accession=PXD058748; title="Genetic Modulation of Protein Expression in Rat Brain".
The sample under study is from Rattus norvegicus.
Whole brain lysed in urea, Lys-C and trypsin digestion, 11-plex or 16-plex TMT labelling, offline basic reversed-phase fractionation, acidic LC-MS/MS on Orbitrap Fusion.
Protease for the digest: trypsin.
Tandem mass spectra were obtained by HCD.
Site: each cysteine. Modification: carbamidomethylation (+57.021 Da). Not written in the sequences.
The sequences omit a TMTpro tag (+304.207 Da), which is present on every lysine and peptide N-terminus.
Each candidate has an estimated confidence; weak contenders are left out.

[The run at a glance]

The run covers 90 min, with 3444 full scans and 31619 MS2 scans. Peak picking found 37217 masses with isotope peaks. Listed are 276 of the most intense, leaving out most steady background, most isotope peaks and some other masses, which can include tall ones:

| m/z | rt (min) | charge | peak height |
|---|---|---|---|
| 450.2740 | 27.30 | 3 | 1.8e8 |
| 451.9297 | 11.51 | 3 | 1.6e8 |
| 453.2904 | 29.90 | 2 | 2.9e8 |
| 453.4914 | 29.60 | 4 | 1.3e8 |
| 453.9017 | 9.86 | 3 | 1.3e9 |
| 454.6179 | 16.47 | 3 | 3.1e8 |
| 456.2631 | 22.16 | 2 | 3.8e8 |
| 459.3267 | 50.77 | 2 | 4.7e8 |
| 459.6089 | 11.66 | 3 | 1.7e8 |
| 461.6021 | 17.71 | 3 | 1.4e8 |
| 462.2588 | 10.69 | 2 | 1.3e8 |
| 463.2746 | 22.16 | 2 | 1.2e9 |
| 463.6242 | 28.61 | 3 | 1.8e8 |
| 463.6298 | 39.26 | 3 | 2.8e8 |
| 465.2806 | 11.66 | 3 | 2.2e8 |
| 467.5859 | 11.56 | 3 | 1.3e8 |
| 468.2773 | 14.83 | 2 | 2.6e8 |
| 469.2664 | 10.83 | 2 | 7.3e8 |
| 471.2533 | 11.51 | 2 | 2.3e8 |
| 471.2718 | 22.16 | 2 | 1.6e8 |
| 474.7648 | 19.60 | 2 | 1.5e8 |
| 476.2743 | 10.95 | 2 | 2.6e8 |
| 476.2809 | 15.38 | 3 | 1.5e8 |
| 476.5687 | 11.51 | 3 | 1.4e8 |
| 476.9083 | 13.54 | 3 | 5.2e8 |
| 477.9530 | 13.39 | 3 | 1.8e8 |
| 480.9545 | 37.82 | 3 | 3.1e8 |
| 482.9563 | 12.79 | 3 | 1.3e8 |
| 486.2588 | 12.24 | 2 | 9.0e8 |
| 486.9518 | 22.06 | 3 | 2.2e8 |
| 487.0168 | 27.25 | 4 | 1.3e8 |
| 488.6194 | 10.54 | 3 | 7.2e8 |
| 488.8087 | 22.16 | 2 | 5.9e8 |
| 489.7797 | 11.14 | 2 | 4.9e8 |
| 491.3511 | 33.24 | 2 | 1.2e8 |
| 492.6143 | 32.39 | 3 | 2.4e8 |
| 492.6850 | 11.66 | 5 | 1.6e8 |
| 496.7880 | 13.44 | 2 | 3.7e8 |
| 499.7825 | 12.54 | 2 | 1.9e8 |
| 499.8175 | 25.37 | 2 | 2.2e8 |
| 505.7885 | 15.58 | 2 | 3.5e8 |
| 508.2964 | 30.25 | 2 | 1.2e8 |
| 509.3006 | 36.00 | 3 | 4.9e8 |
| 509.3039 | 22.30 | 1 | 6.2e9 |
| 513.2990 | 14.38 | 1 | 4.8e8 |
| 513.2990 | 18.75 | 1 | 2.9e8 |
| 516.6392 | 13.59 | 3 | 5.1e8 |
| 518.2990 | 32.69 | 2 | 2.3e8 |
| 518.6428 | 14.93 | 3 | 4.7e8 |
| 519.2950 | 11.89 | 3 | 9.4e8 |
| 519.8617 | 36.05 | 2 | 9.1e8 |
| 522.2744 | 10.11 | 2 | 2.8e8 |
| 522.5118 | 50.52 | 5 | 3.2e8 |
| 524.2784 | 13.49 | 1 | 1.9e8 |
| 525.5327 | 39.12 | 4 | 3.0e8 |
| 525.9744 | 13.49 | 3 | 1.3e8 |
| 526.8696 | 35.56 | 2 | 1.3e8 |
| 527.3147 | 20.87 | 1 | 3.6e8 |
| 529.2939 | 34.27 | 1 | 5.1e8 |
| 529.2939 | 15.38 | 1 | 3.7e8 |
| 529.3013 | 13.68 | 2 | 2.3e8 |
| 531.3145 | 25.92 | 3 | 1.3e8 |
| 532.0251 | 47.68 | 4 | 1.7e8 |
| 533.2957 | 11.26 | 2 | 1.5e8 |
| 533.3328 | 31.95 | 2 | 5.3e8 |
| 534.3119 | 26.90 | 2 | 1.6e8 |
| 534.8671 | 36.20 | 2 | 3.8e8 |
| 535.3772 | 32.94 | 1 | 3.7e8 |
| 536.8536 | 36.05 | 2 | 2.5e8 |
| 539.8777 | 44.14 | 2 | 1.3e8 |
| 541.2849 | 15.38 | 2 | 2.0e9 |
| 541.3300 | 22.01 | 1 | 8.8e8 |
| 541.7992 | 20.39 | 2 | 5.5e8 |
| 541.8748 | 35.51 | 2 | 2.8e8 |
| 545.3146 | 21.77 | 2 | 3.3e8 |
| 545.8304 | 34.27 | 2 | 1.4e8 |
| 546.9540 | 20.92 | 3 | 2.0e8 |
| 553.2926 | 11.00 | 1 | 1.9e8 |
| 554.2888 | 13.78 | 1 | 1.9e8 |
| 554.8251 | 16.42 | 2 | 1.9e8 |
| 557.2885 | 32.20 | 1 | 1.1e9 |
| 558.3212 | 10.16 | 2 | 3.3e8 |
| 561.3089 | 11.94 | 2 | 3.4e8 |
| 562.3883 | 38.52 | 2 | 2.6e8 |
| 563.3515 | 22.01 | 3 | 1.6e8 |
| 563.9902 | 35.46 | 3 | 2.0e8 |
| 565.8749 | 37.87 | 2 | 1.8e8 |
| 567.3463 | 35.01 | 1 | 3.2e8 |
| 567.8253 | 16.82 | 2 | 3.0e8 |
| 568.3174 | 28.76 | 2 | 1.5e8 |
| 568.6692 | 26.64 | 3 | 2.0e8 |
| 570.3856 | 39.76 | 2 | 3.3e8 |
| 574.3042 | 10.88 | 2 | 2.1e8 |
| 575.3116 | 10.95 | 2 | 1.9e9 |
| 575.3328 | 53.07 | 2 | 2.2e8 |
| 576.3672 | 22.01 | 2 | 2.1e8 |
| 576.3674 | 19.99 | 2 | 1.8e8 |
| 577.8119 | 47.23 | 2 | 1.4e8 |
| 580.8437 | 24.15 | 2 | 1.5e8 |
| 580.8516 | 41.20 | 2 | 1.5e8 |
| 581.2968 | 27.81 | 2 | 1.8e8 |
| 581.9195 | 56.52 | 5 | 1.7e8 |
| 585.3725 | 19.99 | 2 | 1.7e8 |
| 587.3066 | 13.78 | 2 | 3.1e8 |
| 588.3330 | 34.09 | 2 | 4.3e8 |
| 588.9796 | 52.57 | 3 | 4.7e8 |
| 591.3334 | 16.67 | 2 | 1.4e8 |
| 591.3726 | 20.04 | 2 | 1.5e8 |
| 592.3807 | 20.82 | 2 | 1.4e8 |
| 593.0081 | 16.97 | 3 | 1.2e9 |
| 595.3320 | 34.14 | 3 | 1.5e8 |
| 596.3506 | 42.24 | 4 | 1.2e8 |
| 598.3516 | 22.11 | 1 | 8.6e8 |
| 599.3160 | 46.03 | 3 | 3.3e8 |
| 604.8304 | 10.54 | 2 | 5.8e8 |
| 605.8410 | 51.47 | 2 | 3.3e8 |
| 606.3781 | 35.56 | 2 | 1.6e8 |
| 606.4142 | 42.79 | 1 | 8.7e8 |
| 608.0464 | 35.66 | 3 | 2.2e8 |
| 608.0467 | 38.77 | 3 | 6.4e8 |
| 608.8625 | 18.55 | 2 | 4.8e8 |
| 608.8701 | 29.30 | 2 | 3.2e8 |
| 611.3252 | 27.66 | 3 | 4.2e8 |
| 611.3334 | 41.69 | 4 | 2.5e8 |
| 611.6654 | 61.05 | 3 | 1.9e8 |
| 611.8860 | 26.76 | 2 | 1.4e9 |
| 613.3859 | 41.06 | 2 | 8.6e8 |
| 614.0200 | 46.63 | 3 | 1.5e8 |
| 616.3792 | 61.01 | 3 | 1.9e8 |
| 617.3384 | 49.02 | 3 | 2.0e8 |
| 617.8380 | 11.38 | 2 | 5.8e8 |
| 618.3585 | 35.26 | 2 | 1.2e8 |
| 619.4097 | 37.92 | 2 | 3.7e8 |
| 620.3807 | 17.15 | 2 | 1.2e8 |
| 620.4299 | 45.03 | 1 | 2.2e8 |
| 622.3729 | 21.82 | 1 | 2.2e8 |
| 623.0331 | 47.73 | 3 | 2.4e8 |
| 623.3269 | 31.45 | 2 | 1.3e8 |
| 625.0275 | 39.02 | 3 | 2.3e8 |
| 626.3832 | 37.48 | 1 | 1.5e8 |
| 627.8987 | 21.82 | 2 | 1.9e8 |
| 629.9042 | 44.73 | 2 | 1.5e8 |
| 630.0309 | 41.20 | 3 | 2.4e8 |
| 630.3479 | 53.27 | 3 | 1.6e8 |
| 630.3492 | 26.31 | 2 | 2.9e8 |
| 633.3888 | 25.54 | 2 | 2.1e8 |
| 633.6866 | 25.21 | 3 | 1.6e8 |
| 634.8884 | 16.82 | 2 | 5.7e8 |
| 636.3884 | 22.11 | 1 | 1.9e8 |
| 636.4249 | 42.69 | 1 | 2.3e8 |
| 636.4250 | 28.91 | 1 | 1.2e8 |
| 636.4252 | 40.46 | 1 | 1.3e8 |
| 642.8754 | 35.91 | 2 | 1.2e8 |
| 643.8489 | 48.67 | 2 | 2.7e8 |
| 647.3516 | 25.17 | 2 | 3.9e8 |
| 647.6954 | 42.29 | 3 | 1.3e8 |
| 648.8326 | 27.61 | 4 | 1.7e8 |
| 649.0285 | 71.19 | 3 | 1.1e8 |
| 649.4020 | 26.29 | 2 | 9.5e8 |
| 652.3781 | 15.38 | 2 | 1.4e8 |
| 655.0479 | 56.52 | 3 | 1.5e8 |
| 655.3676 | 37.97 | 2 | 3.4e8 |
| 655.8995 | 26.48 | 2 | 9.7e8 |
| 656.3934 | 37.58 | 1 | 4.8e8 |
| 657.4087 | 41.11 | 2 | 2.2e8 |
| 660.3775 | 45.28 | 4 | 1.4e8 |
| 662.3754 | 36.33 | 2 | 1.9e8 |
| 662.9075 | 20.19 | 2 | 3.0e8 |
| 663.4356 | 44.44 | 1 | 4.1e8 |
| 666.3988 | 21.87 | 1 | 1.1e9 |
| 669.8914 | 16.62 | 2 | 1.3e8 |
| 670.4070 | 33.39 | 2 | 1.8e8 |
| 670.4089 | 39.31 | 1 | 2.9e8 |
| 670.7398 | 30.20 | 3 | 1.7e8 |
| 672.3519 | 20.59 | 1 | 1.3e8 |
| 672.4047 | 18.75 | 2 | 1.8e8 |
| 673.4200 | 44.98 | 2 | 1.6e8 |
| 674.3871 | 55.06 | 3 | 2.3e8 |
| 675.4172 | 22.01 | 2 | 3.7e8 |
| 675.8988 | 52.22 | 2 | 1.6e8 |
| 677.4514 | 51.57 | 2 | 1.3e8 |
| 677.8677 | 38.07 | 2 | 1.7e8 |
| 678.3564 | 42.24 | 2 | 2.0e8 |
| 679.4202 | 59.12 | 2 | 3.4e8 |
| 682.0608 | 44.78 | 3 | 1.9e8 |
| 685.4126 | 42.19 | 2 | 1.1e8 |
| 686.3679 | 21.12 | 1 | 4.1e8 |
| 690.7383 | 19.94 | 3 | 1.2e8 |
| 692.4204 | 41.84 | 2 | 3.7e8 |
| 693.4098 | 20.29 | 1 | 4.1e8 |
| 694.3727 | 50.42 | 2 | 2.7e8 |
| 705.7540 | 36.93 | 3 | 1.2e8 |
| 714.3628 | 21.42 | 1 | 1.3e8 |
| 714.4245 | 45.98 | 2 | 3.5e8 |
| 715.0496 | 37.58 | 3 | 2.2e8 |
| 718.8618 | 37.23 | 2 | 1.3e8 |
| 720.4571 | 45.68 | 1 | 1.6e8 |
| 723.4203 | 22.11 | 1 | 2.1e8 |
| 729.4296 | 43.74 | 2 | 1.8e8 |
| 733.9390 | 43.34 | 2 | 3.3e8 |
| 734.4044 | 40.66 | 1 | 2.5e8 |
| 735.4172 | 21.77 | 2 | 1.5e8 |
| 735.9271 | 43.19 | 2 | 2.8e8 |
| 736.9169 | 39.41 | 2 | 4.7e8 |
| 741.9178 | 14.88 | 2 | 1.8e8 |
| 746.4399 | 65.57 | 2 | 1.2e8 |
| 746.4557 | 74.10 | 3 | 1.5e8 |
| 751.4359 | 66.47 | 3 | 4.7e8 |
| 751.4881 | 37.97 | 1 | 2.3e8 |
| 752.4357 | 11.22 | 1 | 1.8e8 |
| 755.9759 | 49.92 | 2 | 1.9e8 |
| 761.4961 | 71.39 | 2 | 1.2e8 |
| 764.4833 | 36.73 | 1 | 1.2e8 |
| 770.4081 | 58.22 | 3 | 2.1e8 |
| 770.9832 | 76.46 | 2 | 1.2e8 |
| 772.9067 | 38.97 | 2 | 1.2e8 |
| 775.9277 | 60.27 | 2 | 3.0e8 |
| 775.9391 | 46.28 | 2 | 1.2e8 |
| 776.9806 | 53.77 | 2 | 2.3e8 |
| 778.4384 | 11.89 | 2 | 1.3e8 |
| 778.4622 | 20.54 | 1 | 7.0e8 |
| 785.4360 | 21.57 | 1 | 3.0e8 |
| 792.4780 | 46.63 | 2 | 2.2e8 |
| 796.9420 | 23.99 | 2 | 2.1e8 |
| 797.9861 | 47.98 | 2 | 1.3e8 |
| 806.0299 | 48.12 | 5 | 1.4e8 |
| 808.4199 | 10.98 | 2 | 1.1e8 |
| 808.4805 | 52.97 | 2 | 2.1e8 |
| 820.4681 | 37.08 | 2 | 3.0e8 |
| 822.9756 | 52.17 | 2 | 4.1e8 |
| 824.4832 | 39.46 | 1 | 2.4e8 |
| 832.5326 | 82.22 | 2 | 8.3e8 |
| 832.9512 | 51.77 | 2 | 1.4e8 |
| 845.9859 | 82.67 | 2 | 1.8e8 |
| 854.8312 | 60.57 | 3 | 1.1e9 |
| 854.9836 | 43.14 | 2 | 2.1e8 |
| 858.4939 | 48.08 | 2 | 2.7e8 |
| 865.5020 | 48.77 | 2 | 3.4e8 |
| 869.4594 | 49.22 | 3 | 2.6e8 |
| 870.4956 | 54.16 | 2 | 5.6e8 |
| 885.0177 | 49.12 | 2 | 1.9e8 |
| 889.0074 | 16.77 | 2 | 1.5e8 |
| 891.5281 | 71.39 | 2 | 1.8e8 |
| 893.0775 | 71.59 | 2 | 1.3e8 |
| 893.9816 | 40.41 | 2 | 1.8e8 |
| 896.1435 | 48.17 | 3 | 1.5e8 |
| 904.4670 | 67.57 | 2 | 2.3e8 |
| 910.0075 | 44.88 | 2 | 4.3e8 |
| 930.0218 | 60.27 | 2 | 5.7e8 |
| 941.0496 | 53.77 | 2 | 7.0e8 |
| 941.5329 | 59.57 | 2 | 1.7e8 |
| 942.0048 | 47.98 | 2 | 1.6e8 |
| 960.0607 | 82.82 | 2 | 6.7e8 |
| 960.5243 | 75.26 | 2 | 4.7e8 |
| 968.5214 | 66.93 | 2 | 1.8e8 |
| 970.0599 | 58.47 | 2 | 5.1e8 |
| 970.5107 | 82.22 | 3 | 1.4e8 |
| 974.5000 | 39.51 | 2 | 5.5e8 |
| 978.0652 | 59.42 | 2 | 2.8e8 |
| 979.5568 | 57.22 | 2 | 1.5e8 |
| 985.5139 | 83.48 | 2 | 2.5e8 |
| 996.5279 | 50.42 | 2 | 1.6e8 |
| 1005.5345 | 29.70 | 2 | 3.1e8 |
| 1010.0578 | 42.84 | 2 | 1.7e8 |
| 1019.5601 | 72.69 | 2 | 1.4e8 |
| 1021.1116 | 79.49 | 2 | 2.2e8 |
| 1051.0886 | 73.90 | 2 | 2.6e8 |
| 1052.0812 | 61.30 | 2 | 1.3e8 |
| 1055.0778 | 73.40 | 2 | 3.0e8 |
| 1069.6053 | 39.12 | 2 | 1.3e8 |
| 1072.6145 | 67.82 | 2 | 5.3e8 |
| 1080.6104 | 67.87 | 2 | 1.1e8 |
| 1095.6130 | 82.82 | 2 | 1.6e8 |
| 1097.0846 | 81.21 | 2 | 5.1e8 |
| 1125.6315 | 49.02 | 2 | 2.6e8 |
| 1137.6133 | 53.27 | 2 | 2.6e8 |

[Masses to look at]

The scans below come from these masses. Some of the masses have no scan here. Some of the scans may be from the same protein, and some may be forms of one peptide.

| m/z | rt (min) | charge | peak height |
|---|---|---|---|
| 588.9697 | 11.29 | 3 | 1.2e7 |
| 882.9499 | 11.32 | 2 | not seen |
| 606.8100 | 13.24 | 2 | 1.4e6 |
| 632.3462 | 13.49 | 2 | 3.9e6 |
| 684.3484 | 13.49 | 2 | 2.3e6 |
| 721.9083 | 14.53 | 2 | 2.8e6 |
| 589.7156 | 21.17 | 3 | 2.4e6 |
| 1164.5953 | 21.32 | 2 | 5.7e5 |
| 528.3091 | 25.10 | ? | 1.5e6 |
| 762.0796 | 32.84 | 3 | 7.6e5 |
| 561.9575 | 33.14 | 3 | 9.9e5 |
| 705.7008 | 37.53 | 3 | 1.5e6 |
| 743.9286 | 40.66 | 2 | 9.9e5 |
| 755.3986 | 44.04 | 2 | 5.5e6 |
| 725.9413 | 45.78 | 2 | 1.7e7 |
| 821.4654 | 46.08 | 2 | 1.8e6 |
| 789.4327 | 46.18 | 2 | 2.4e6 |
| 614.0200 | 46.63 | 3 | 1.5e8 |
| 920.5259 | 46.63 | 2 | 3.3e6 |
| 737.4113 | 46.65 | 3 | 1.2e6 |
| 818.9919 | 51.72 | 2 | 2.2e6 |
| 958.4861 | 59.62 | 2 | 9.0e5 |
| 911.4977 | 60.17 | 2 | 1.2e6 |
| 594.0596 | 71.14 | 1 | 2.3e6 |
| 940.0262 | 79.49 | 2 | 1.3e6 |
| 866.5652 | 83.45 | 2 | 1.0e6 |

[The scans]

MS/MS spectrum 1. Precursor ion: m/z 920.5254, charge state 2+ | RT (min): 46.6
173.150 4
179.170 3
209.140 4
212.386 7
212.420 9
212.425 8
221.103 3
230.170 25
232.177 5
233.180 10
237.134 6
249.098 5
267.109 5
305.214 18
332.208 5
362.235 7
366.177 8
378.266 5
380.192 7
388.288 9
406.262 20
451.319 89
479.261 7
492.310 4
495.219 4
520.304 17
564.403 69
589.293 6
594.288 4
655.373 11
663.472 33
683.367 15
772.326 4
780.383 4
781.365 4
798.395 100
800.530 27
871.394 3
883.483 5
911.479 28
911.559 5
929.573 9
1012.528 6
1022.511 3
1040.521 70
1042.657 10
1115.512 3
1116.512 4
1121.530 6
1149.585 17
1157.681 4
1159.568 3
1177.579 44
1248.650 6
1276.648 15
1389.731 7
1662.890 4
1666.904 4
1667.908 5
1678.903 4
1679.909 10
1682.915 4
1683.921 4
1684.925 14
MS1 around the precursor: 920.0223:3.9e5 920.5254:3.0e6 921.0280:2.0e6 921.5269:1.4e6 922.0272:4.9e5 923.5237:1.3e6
Best match: TNYDIEHVIK
Match confidence: 99%
Annotated peaks: 209.140 is int HV-28, 237.134 is int HV, 249.098 is int EH-18, 267.109 is int EH, 305.214 is intact tag, 366.177 is int EHV, 378.266 is a1, 380.192 is int IEH, 406.262 is b1, 451.319 is y1, 479.261 is int IEHV, 492.310 is a2, 495.219 is int DIEH, 520.304 is b2, 564.403 is y2, 589.293 is b7(2+), 655.373 is a3, 663.472 is y3, 683.367 is b3, 780.383 is b4-18, 781.365 is b4-17, 798.395 is b4, 800.530 is y4, 883.483 is a5, 911.479 is b5, 911.559 is y5-18, 929.573 is y5, 1012.528 is a6, 1022.511 is b6-18, 1040.521 is b6, 1042.657 is y6, 1149.585 is a7, 1157.681 is y7, 1159.568 is b7-18, 1177.579 is b7, 1248.650 is a8, 1276.648 is b8, 1389.731 is b9

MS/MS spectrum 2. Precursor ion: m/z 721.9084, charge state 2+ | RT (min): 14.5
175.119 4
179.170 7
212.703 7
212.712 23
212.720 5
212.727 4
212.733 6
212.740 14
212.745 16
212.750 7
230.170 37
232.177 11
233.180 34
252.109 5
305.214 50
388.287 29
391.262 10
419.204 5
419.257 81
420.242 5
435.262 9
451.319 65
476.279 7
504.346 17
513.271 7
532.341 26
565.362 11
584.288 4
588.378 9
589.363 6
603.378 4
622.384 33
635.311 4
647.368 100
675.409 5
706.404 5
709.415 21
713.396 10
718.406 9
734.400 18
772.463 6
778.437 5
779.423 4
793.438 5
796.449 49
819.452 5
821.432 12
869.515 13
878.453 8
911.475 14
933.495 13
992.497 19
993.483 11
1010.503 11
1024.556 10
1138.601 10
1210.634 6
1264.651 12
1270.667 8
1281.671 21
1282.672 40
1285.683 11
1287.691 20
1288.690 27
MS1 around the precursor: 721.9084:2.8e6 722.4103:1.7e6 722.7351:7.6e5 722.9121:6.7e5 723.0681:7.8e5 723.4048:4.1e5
Best match: NLDSSGNK
Match confidence: 99%
Annotated peaks: 305.214 is intact tag, 391.262 is a1, 419.257 is b1, 451.319 is y1, 504.346 is a2, 532.341 is b2, 565.362 is y2, 622.384 is y3, 647.368 is b3, 706.404 is a4, 709.415 is y4, 713.396 is p-17(2+), 734.400 is b4, 778.437 is y5-18, 779.423 is y5-17, 793.438 is a5, 796.449 is y5, 821.432 is b5, 878.453 is b6, 911.475 is y6, 992.497 is b7, 1024.556 is y7
Further peaks fit a co-eluting peptide: GNIETNHNLPPSHK, charge 3, m/z 722.73; its peaks: 476.279 is b2, 588.378 is y2, 589.363 is b3, 675.409 is y3, 718.406 is b4, 772.463 is y4, 819.452 is b5, 869.515 is y5, 933.495 is b6

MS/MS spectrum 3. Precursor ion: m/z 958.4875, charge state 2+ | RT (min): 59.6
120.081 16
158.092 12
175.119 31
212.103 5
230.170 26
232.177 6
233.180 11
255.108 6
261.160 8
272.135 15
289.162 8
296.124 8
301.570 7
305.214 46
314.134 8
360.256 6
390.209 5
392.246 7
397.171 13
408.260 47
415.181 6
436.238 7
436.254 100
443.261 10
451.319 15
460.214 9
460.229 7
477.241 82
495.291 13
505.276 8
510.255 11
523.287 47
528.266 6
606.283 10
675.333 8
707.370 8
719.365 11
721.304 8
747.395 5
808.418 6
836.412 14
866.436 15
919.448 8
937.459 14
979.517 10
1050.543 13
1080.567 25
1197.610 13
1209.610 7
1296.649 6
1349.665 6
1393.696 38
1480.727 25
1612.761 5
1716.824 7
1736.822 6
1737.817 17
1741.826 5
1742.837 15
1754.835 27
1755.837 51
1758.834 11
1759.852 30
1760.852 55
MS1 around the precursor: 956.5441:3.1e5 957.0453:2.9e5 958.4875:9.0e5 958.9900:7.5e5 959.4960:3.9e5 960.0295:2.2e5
Best match: MSPSETLFLESTNR
Match confidence: 99%
Annotated peaks: 120.081 is imm F, 158.092 is y1-17, 175.119 is y1, 261.160 is int LF, 272.135 is y2-17, 289.162 is y2, 296.124 is int PSE-18, 305.214 is intact tag, 314.134 is int PSE, 390.209 is y3, 408.260 is a1, 415.181 is int PSET, 436.254 is b1, 460.214 is y4-17, 477.241 is y4, 495.291 is a2, 505.276 is b2-18, 523.287 is b2, 528.266 is int PSETL, 606.283 is y5, 675.333 is int PSETLF, 707.370 is b4, 719.365 is y6, 808.418 is a5, 836.412 is b5, 866.436 is y7, 919.448 is b6-18, 937.459 is b6, 979.517 is y8, 1050.543 is b7, 1080.567 is y9, 1197.610 is b8, 1209.610 is y10, 1296.649 is y11, 1393.696 is y12, 1480.727 is y13

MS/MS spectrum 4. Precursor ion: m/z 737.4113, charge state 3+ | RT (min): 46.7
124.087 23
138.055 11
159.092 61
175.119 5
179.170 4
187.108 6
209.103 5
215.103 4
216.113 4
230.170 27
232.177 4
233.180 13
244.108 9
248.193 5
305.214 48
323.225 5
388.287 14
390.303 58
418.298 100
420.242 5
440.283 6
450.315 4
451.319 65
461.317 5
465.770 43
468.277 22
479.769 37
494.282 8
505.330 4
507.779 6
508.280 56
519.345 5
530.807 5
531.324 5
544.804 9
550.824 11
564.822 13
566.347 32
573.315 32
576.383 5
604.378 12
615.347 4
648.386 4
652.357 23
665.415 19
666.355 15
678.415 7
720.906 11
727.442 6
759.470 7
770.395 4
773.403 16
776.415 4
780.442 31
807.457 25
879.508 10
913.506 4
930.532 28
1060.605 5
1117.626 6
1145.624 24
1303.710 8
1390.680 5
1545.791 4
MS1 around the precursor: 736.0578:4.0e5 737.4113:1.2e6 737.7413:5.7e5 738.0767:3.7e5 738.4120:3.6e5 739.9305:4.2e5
Best match: RSPVADSAGWVDVDK
Match confidence: 90%
Annotated peaks: 159.092 is imm W, 305.214 is intact tag, 451.319 is y1, 461.317 is b1, 465.770 is b6(2+), 531.324 is b2-17, 544.804 is b8(2+), 566.347 is y2, 573.315 is b9(2+), 648.386 is y3-17, 665.415 is y3, 666.355 is b10(2+), 727.442 is b4-17, 773.403 is b12(2+), 780.442 is y4, 879.508 is y5, 913.506 is b6-17, 930.532 is b6, 1117.626 is a9, 1145.624 is b9, 1545.791 is b12

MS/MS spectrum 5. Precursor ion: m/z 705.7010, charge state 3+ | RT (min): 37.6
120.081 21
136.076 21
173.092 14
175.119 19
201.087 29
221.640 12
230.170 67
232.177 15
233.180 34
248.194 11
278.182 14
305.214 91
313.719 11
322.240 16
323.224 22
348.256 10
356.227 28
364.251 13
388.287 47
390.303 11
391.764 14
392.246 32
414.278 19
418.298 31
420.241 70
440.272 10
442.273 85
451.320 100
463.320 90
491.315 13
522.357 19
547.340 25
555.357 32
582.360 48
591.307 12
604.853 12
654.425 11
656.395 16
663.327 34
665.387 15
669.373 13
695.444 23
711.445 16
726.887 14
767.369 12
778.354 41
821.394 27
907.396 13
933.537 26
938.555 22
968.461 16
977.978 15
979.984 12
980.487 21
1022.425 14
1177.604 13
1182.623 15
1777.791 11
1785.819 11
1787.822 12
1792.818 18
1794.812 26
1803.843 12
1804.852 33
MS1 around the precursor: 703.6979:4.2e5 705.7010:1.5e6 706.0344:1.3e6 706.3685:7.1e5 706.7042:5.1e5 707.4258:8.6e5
Best match: DQDDEDRELIMK
Match confidence: 99%
Annotated peaks: 305.214 is intact tag, 392.246 is a1, 420.241 is b1, 451.320 is y1, 547.340 is y6(2+), 582.360 is y2, 604.853 is y7(2+), 663.327 is b3, 669.373 is y8(2+), 695.444 is y3, 726.887 is y9(2+), 767.369 is b10(2+), 778.354 is b4, 907.396 is b5, 1022.425 is b6

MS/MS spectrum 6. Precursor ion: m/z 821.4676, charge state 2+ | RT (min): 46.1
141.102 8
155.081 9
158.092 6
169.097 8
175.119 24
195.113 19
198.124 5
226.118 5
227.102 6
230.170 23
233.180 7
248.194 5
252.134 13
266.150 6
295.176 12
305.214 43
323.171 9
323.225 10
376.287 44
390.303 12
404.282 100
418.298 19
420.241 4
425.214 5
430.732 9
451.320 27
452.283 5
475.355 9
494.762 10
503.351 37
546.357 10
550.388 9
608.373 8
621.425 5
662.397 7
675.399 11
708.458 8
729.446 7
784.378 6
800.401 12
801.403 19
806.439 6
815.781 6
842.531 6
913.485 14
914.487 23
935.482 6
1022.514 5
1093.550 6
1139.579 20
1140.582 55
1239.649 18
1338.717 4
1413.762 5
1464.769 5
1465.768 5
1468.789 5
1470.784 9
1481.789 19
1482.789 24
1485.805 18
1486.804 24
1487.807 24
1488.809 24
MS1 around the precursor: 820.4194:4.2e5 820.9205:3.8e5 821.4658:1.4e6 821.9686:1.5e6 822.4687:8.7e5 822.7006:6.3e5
Best match: VVPELPAAGQSGGR
Match confidence: 90%
Annotated peaks: 158.092 is y1-17, 175.119 is y1, 305.214 is intact tag, 376.287 is a1, 404.282 is b1, 425.214 is int PAAGQ, 475.355 is a2, 503.351 is b2, 729.446 is b4, 800.401 is y9, 842.531 is b5, 913.485 is y10, 1139.579 is y12

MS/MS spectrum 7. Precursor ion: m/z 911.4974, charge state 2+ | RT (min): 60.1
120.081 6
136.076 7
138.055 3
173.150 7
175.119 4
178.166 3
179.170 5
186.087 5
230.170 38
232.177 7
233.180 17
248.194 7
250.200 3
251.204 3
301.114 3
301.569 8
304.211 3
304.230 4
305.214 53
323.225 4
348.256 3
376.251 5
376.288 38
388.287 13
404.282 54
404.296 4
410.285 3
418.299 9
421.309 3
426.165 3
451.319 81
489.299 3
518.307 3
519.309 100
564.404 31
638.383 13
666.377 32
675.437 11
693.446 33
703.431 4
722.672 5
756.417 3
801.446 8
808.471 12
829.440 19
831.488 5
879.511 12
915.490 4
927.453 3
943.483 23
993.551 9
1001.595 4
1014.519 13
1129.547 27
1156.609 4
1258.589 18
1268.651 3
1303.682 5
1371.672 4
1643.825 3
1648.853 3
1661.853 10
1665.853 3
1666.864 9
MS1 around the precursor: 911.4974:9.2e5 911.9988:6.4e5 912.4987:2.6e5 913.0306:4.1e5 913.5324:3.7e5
Best match: VDFYNADELK
Match confidence: 99%
Annotated peaks: 120.081 is imm F, 136.076 is imm Y, 186.087 is int NA, 301.114 is int NAD, 305.214 is intact tag, 376.288 is a1, 404.282 is b1, 426.165 is int DFY, 451.319 is y1, 519.309 is b2, 564.404 is y2, 638.383 is a3, 666.377 is b3, 675.437 is y3-18, 693.446 is y3, 801.446 is a4, 808.471 is y4, 829.440 is b4, 879.511 is y5, 915.490 is a5, 943.483 is b5, 993.551 is y6, 1014.519 is b6, 1129.547 is b7, 1156.609 is y7, 1258.589 is b8, 1303.682 is y8, 1371.672 is b9

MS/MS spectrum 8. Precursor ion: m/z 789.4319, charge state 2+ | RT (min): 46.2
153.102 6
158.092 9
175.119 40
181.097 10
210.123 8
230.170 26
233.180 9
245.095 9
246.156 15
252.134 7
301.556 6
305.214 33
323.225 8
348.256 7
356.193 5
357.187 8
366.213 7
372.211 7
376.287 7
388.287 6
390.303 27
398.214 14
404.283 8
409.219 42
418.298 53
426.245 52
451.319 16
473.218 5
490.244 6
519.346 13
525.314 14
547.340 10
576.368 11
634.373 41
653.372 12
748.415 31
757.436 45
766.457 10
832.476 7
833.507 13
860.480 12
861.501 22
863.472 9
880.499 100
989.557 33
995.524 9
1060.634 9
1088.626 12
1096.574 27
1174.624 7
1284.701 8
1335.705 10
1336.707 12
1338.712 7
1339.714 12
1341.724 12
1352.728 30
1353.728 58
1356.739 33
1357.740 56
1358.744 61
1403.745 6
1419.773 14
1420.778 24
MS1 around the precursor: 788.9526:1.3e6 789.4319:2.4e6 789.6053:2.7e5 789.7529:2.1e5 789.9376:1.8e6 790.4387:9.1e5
Best match: LTDNIQVPM(+15.99)AR
Match confidence: 99%
Annotated peaks: 158.092 is y1-17, 175.119 is y1, 246.156 is y2, 305.214 is intact tag, 356.193 is int NIQ, 390.303 is a1, 418.298 is b1, 426.245 is y4-64, 473.218 is y4-17, 490.244 is y4, 519.346 is b2, 525.314 is y5-64, 634.373 is b3, 653.372 is y6-64, 748.415 is b4, 757.436 is p-64(2+), 766.457 is y7-64, 833.507 is a5, 861.501 is b5, 880.499 is y8-64, 989.557 is b6, 995.524 is y9-64, 1060.634 is a7, 1088.626 is b7, 1096.574 is y10-64, 1403.745 is b10

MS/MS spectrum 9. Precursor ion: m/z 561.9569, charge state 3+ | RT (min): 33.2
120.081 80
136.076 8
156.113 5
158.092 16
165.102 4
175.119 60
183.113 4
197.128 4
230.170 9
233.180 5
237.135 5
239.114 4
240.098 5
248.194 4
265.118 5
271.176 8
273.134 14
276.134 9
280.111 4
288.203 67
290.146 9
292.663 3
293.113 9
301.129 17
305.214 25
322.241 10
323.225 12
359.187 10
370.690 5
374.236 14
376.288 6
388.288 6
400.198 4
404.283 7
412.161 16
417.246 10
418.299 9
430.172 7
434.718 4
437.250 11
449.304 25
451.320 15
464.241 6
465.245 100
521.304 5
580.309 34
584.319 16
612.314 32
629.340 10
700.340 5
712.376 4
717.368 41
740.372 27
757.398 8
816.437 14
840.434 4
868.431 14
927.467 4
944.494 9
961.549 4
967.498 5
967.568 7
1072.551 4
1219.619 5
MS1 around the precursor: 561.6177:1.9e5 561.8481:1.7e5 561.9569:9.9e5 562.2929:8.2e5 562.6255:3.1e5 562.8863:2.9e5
Best match: CFQQVHYEIR
Match confidence: 99%
Annotated peaks: 120.081 is imm F, 136.076 is imm Y, 158.092 is y1-17, 175.119 is y1, 237.135 is int VH, 265.118 is int YE-28, 271.176 is y2-17, 273.134 is int HY-28, 276.134 is int FQ, 288.203 is y2, 293.113 is int YE, 301.129 is int HY, 305.214 is intact tag, 359.187 is y5(2+), 400.198 is int VHY, 412.161 is int HYE-18, 417.246 is y3, 430.172 is int HYE, 437.250 is a1, 464.241 is y7-17(2+), 465.245 is b1, 580.309 is y4, 584.319 is a2, 612.314 is b2, 700.340 is y5-17, 712.376 is a3, 717.368 is y5, 740.372 is b3, 816.437 is y6, 840.434 is a4, 868.431 is b4, 927.467 is y7-17, 944.494 is y7, 967.498 is b5, 1072.551 is y8, 1219.619 is y9

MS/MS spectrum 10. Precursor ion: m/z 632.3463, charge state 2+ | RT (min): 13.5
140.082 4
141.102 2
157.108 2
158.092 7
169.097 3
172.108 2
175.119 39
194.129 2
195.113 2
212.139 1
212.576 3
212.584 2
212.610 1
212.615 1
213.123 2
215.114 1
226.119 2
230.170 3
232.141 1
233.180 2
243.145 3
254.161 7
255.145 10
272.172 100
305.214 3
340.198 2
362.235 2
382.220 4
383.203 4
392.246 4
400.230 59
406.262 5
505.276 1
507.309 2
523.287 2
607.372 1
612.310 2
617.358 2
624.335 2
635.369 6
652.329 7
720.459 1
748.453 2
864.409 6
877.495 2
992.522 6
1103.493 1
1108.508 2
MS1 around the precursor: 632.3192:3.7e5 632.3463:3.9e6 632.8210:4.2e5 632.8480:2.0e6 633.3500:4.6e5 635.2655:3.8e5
Best match: TTQIEDPR
Match confidence: 90%
Annotated peaks: 157.108 is y1-18, 158.092 is y1-17, 175.119 is y1, 254.161 is y2-18, 255.145 is y2-17, 272.172 is y2, 305.214 is intact tag, 406.262 is b1, 507.309 is b2, 607.372 is a3, 617.358 is b3-18, 635.369 is b3, 720.459 is a4, 748.453 is b4, 877.495 is b5, 992.522 is b6

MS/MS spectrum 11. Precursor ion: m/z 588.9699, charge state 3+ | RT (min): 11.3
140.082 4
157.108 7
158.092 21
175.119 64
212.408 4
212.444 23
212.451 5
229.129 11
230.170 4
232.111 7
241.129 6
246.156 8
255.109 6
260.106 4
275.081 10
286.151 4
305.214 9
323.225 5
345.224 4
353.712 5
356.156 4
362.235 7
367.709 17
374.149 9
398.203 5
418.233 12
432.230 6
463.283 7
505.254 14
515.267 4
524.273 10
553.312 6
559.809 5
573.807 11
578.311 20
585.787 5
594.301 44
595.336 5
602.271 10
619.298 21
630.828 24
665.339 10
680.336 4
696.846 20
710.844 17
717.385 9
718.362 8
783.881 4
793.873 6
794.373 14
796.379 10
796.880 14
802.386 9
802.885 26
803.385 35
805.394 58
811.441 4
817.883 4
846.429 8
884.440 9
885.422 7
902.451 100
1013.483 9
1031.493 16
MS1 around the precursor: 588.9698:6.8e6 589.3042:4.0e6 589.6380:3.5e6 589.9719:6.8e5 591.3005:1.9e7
Best match: GTDREPSVNCVAR
Match confidence: 99%
Annotated peaks: 157.108 is y1-18, 158.092 is y1-17, 175.119 is y1, 229.129 is y2-17, 232.111 is int CV-28, 246.156 is y2, 260.106 is int CV, 275.081 is int NC, 286.151 is int RE, 305.214 is intact tag, 345.224 is y3, 362.235 is b1, 367.709 is b4(2+), 374.149 is int VNC, 398.203 is int PSVN, 432.230 is b5(2+), 463.283 is b2, 505.254 is y4, 515.267 is b7-18(2+), 524.273 is b7(2+), 573.807 is b8(2+), 578.311 is b3, 585.787 is y10-17(2+), 594.301 is y10(2+), 602.271 is y5-17, 619.298 is y5, 630.828 is b9(2+), 710.844 is b10(2+), 717.385 is b4-17, 718.362 is y6, 805.394 is y7, 846.429 is b5-17, 884.440 is y8-18, 885.422 is y8-17, 902.451 is y8, 1013.483 is y9-18, 1031.493 is y9

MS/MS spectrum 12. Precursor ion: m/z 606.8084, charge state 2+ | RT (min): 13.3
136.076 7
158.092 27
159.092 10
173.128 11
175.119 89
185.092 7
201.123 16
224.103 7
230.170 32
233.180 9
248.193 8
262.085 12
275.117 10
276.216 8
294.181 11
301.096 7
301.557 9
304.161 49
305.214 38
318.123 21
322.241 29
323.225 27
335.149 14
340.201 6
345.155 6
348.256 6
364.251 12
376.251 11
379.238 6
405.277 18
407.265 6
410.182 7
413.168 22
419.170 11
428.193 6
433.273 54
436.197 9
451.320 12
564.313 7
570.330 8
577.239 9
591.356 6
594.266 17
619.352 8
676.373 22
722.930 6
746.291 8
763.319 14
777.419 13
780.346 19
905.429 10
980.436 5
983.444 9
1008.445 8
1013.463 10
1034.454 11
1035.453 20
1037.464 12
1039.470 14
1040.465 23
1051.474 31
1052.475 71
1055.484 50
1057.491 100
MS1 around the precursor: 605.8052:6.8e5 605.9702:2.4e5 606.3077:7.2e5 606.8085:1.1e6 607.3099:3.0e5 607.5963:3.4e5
Best match: QWGTTCR
Match confidence: 98%
Annotated peaks: 158.092 is y1-17, 159.092 is imm W, 175.119 is y1, 305.214 is intact tag, 318.123 is y2-17, 335.149 is y2, 345.155 is int WGT, 405.277 is a1, 419.170 is y3-17, 433.273 is b1, 436.197 is y3, 577.239 is y5-17, 591.356 is a2, 594.266 is y5, 619.352 is b2, 676.373 is b3, 763.319 is y6-17, 777.419 is b4, 780.346 is y6

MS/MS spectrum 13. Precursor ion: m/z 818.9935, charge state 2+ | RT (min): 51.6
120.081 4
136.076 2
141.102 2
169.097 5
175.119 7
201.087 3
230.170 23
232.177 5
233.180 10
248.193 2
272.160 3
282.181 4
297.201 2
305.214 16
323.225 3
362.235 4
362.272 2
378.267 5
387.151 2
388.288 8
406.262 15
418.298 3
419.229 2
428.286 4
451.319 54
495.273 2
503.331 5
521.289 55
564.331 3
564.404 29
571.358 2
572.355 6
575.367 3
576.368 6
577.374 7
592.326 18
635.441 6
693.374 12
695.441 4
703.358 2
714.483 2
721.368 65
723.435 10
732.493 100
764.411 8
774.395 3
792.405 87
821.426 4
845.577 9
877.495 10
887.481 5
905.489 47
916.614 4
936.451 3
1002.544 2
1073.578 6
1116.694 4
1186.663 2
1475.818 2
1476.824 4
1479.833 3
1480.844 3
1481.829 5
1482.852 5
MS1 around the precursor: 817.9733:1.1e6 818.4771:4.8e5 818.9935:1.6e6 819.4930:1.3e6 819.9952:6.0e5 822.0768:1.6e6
Best match: TDAEALPALK
Match confidence: 99%
Annotated peaks: 141.102 is int PA-28, 169.097 is int PA, 201.087 is int AE, 282.181 is int ALP, 305.214 is intact tag, 378.267 is a1, 387.151 is int DAEA, 406.262 is b1, 451.319 is y1, 521.289 is b2, 564.331 is a3, 564.404 is y2, 592.326 is b3, 635.441 is y3, 693.374 is a4, 703.358 is b4-18, 714.483 is y4-18, 721.368 is b4, 732.493 is y4, 764.411 is a5, 774.395 is b5-18, 792.405 is b5, 845.577 is y5, 877.495 is a6, 887.481 is b6-18, 905.489 is b6, 916.614 is y6, 1002.544 is b7, 1073.578 is b8, 1116.694 is y8, 1186.663 is b9

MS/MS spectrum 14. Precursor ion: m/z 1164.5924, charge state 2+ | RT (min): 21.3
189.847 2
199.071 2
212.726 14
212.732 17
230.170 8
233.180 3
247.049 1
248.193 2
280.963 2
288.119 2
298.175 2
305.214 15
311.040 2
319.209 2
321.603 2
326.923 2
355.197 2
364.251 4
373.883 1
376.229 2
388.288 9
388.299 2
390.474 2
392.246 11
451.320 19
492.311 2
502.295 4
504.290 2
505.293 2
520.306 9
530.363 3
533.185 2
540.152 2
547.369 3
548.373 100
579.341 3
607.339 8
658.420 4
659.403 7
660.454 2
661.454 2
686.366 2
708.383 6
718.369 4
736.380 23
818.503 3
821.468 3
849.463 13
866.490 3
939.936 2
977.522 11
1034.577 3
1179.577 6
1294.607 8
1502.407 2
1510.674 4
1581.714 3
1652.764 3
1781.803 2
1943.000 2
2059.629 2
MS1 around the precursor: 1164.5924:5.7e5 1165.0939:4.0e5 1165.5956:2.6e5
Best match: SQSELQSDDSEAAQPK
Match confidence: 99%
Annotated peaks: 288.119 is int SEA, 305.214 is intact tag, 364.251 is a1, 392.246 is b1, 451.320 is y1, 492.311 is a2, 502.295 is b2-18, 520.306 is b2, 530.363 is y2-18, 548.373 is y2, 579.341 is a3, 607.339 is b3, 658.420 is y3-18, 659.403 is y3-17, 708.383 is a4, 718.369 is b4-18, 736.380 is b4, 818.503 is y5, 821.468 is a5, 849.463 is b5, 977.522 is b6, 1034.577 is y7, 1179.577 is b8, 1294.607 is b9, 1510.674 is b11, 1581.714 is b12, 1652.764 is b13

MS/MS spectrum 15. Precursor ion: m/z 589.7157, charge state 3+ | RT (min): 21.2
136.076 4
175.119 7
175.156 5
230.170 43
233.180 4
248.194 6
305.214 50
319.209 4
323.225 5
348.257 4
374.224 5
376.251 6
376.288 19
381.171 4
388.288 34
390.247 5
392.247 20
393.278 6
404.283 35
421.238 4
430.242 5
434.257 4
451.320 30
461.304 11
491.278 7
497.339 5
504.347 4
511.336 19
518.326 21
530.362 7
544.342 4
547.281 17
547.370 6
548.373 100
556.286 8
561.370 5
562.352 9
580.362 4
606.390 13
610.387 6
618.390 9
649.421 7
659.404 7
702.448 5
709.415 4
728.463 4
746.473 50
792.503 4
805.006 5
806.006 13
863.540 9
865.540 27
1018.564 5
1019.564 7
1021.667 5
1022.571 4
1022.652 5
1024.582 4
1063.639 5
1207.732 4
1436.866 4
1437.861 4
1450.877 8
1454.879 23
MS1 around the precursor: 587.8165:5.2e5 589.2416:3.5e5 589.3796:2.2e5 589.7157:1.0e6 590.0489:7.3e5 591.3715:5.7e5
Best match: VNAKPTPK
Match confidence: 99%
Annotated peaks: 305.214 is intact tag, 376.288 is a1, 404.283 is b1, 451.320 is y1, 511.336 is b4(2+), 518.326 is b2, 530.362 is y2-18, 548.373 is y2, 561.370 is a3, 610.387 is b6(2+), 618.390 is int NAK, 649.421 is y3, 702.448 is int AKPT, 728.463 is y4-18, 746.473 is y4, 1021.667 is b4

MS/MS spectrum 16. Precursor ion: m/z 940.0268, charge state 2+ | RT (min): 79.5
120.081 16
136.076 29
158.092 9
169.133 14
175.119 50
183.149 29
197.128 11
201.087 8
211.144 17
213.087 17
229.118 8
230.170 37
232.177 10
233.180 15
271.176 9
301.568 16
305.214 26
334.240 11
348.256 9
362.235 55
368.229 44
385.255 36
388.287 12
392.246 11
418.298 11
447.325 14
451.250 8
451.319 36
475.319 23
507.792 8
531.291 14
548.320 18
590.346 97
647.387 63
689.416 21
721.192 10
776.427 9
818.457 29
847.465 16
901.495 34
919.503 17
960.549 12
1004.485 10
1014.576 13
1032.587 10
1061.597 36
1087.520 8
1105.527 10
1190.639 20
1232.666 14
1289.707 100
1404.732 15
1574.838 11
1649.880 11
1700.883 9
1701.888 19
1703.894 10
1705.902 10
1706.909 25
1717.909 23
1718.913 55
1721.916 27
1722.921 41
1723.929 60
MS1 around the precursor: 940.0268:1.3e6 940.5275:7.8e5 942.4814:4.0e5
Best match: GIDVETIAEVYPIR
Match confidence: 99%
Annotated peaks: 136.076 is imm Y, 158.092 is y1-17, 175.119 is y1, 183.149 is int PI-28, 201.087 is int AE, 211.144 is int PI, 229.118 is int ID, 271.176 is y2-17, 305.214 is intact tag, 334.240 is a1, 362.235 is b1, 368.229 is y3-17, 385.255 is y3, 447.325 is a2, 475.319 is b2, 531.291 is y4-17, 548.320 is y4, 590.346 is b3, 647.387 is y5, 689.416 is b4, 776.427 is y6, 818.457 is b5, 847.465 is y7, 901.495 is b6-18, 919.503 is b6, 960.549 is y8, 1014.576 is b7-18, 1032.587 is b7, 1061.597 is y9, 1190.639 is y10, 1232.666 is b9, 1289.707 is y11, 1404.732 is y12

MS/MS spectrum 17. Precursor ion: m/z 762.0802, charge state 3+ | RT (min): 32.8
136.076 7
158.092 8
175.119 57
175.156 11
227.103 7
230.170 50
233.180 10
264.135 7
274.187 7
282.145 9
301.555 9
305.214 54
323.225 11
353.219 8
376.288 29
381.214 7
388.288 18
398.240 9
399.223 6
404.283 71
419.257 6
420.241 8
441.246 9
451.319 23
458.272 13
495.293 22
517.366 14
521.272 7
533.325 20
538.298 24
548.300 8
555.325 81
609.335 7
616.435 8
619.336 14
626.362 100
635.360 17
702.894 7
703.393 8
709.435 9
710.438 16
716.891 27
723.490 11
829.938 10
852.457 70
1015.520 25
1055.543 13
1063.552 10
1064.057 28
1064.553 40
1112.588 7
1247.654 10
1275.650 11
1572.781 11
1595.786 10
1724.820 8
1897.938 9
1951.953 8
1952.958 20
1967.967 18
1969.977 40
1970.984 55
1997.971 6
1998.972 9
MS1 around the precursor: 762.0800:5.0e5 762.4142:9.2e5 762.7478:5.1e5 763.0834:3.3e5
Best match: VECGSKYPEAPPSVR
Match confidence: 99%
Annotated peaks: 136.076 is imm Y, 158.092 is y1-17, 175.119 is y1, 227.103 is int PE, 264.135 is int PPS-18, 274.187 is y2, 282.145 is int PPS, 305.214 is intact tag, 376.288 is a1, 381.214 is int PPSV, 404.283 is b1, 441.246 is y4-17, 458.272 is y4, 533.325 is b2, 538.298 is y5-17, 555.325 is y5, 609.335 is y6-17, 626.362 is y6, 635.360 is b6(2+), 716.891 is b7(2+), 829.938 is b9(2+), 852.457 is y8, 1015.520 is y9

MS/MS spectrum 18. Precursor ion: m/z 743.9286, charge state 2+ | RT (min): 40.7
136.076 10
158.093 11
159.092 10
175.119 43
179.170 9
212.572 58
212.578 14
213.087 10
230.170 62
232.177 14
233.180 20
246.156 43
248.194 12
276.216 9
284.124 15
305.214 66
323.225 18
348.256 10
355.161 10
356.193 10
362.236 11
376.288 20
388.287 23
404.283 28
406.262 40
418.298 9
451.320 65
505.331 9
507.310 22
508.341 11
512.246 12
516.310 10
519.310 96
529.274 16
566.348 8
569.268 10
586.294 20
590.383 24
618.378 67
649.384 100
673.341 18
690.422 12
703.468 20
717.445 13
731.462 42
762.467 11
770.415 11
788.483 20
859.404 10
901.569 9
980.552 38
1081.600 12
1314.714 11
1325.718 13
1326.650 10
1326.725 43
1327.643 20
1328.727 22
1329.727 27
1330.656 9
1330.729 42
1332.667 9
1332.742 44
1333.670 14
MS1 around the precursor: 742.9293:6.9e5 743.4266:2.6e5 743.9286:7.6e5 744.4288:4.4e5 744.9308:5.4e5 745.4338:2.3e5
Best match: TTPLALGPGEAR
Match confidence: 99%
Annotated peaks: 158.093 is y1-17, 175.119 is y1, 246.156 is y2, 284.124 is int PGE, 305.214 is intact tag, 355.161 is int PGEA, 406.262 is b1, 507.310 is b2, 512.246 is y5-17, 529.274 is y5, 569.268 is y6-17, 586.294 is y6, 717.445 is b4, 770.415 is y8, 788.483 is b5, 901.569 is b6, 980.552 is y10, 1081.600 is y11

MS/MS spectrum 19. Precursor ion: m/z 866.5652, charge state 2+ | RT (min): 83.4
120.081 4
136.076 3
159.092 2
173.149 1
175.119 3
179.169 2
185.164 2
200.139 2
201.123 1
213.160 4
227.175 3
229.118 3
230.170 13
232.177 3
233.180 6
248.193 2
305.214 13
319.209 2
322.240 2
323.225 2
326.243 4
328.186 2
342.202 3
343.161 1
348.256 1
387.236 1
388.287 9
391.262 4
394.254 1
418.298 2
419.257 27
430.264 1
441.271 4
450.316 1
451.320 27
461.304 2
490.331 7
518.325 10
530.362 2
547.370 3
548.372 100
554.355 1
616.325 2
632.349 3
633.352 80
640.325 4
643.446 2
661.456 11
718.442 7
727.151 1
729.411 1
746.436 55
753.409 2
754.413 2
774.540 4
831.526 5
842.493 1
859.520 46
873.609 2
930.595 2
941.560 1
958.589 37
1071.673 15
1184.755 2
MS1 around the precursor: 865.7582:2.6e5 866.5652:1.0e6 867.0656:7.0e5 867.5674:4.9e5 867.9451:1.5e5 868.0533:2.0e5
Best match: NVDIIVLLPK
Match confidence: 99%
Annotated peaks: 185.164 is int IV-28, 201.123 is int DI-28, 213.160 is int IV, 227.175 is int II, 229.118 is int DI, 305.214 is intact tag, 326.243 is int IIV, 328.186 is int VDI, 342.202 is int DII, 391.262 is a1, 419.257 is b1, 441.271 is int VDII, 451.320 is y1, 490.331 is a2, 518.325 is b2, 530.362 is y2-18, 548.372 is y2, 616.325 is b3-17, 633.352 is b3, 643.446 is y3-18, 661.456 is y3, 718.442 is a4, 729.411 is b4-17, 746.436 is b4, 774.540 is y4, 831.526 is a5, 842.493 is b5-17, 859.520 is b5, 873.609 is y5, 930.595 is a6, 941.560 is b6-17, 958.589 is b6, 1071.673 is b7, 1184.755 is b8

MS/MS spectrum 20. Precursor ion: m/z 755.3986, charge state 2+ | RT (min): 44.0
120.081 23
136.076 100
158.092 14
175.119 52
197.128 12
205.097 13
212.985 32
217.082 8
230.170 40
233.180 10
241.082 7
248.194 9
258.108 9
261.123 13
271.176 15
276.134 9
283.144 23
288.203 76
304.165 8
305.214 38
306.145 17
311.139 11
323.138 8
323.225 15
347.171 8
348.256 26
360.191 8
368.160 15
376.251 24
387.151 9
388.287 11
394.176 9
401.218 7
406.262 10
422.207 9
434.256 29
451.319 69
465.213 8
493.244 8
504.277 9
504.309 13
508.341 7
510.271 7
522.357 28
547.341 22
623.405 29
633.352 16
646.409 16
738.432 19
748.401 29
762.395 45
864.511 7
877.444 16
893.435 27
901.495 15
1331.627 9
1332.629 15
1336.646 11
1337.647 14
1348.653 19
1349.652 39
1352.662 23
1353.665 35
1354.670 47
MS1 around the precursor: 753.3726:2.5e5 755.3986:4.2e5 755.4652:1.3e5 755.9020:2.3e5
Best match: AQEEMISELR
Match confidence: 99%
Annotated peaks: 158.092 is y1-17, 175.119 is y1, 271.176 is y2-17, 288.203 is y2, 305.214 is intact tag, 348.256 is a1, 376.251 is b1, 387.151 is int QEE, 504.277 is y4, 504.309 is b2, 633.352 is b3, 748.401 is y6, 762.395 is b4, 877.444 is y7, 893.435 is b5

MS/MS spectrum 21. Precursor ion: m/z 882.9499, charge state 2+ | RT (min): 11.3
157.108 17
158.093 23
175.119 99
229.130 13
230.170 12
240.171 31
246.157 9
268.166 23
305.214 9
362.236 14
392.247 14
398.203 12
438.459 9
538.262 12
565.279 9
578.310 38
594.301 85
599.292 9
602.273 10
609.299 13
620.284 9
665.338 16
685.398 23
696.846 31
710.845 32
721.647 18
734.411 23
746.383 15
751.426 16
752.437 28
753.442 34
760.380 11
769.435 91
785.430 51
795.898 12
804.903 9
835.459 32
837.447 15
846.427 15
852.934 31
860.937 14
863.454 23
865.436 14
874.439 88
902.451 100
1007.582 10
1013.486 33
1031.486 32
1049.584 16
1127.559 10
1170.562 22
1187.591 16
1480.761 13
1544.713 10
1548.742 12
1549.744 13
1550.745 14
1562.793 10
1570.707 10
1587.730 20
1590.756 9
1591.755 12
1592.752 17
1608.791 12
Same neutral mass as scan 11, in a different charge state and at about the same time. Shared peaks include scan 11's b1, b3, b10(2+), y1, y2, y8, y9 and y10(2+).
Best match: GTDREPSVNCVAR
Match confidence: 99%
Annotated peaks: 157.108 is y1-18, 158.093 is y1-17, 175.119 is y1, 229.130 is y2-17, 246.157 is y2, 305.214 is intact tag, 362.236 is b1, 398.203 is int PSVN, 578.310 is b3, 594.301 is y10(2+), 602.273 is y5-17, 710.845 is b10(2+), 734.411 is b4, 760.380 is b11(2+), 795.898 is b12(2+), 835.459 is a5, 846.427 is b5-17, 863.454 is b5, 874.439 is p-17(2+), 902.451 is y8, 1013.486 is y9-18, 1031.486 is y9, 1170.562 is y10-17, 1187.591 is y10

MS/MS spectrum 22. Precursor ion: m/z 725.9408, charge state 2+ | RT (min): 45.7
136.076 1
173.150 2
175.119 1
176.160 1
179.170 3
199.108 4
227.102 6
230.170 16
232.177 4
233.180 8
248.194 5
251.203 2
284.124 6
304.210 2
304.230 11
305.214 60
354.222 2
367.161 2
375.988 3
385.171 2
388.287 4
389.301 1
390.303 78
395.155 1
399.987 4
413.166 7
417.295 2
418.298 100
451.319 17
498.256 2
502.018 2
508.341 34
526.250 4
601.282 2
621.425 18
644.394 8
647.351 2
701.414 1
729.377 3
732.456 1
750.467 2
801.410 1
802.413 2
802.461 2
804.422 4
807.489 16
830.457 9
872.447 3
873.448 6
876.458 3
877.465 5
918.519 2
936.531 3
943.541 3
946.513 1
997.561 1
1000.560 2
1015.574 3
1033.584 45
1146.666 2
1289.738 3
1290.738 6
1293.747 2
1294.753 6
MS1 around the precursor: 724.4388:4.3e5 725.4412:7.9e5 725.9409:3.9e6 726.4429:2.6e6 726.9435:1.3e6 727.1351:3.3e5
Best match: LPEGELGK
Match confidence: 99%
Annotated peaks: 199.108 is int PE-28, 227.102 is int PE, 284.124 is int PEG, 305.214 is intact tag, 390.303 is a1, 413.166 is int PEGE, 418.298 is b1, 451.319 is y1, 508.341 is y2, 526.250 is int PEGEL, 621.425 is y3, 644.394 is b3, 701.414 is b4, 732.456 is y4-18, 750.467 is y4, 802.461 is a5, 807.489 is y5, 830.457 is b5, 918.519 is y6-18, 936.531 is y6, 943.541 is b6, 1000.560 is b7, 1015.574 is y7-18, 1033.584 is y7

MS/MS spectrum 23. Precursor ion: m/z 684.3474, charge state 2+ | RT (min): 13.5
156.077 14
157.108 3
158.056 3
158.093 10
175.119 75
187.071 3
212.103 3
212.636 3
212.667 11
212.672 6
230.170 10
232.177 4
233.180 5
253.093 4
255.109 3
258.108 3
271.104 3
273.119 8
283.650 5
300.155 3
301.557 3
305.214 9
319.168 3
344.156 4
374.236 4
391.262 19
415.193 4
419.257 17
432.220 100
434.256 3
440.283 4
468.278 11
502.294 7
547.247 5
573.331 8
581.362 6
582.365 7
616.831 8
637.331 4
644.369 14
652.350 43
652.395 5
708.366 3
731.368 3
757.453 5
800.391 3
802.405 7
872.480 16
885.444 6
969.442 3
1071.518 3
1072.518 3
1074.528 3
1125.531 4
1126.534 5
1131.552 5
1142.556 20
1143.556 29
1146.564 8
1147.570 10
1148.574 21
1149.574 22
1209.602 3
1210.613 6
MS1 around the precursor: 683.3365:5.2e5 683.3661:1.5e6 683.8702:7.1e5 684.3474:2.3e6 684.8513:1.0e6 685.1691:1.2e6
Best match: NM(+15.99)AALDAADR
Match confidence: 99%
Annotated peaks: 157.108 is y1-18, 158.093 is y1-17, 175.119 is y1, 258.108 is int DAA, 273.119 is y2-17, 300.155 is int ALD, 305.214 is intact tag, 344.156 is y3-17, 391.262 is a1, 415.193 is y4-17, 419.257 is b1, 432.220 is y4, 502.294 is b2-64, 547.247 is y5, 573.331 is b3-64, 637.331 is b3, 644.369 is b4-64, 652.350 is p-64(2+), 708.366 is b4, 731.368 is y7, 757.453 is b5-64, 802.405 is y8, 872.480 is b6-64, 885.444 is y9-64

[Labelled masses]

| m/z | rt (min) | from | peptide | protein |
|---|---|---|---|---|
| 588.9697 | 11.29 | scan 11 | GTDREPSVNCVAR | Btbd8 |
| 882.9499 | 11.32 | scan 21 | GTDREPSVNCVAR | Btbd8 |
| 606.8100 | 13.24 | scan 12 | QWGTTCR | Papss1 |
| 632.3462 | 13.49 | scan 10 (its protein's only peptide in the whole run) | TTQIEDPR | Wwc2 (rests on one peptide) |
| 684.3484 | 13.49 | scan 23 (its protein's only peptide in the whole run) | NM(+15.99)AALDAADR | Cdipt (rests on one peptide) |
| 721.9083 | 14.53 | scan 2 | NLDSSGNK | a variant or close relative of Safb |
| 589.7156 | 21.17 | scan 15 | VNAKPTPK | Btbd8 |
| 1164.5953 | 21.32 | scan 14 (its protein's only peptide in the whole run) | SQSELQSDDSEAAQPK | Unc13c (rests on one peptide) |
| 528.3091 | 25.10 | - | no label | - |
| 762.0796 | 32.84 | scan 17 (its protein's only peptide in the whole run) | VECGSKYPEAPPSVR | Ube2v2 (rests on one peptide) |
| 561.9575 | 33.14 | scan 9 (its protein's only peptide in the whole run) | CFQQVHYEIR | Rapgef1 (rests on one peptide) |
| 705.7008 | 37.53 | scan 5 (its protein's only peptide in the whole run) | DQDDEDRELIMK | Nemf (rests on one peptide) |
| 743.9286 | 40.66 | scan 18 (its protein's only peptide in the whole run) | TTPLALGPGEAR | Fbrsl1 (rests on one peptide) |
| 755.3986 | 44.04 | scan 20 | AQEEMISELR | Cit |
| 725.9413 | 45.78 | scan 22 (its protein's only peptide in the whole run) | LPEGELGK | Eif5a2 (rests on one peptide) |
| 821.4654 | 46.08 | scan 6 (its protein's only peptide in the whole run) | VVPELPAAGQSGGR | Abca1 (rests on one peptide) |
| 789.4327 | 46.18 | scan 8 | LTDNIQVPM(+15.99)AR | Ap3b2 |
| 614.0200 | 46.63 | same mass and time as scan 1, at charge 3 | TNYDIEHVIK | Anxa6 |
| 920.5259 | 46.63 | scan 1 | TNYDIEHVIK | Anxa6 |
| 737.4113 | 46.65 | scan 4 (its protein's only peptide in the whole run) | RSPVADSAGWVDVDK | Sqor (rests on one peptide) |
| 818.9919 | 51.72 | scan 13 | TDAEALPALK | Papss1 |
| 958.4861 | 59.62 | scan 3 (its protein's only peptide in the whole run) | MSPSETLFLESTNR | Rragd (rests on one peptide) |
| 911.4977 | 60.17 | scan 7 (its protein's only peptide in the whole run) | VDFYNADELK | Large1 (rests on one peptide) |
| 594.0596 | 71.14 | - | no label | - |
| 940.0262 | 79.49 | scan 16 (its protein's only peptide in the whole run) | GIDVETIAEVYPIR | Phka1 (rests on one peptide) |
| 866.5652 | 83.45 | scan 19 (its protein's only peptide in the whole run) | NVDIIVLLPK | Thnsl2 (rests on one peptide) |

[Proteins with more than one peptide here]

- Scans 11, 15 and 21: 2 peptides of BTB/POZ domain-containing protein 8 (Btbd8, D4A0X3). These scans cover residues 896-903 and 1089-1101 of its 1749 residues.
- Scans 12 and 13: 2 peptides of Bifunctional 3'-phosphoadenosine 5'-phosphosulfate synthase 1 (Papss1, A0A0G2K0L0). These scans cover residues 249-258 and 355-361 of its 624 residues.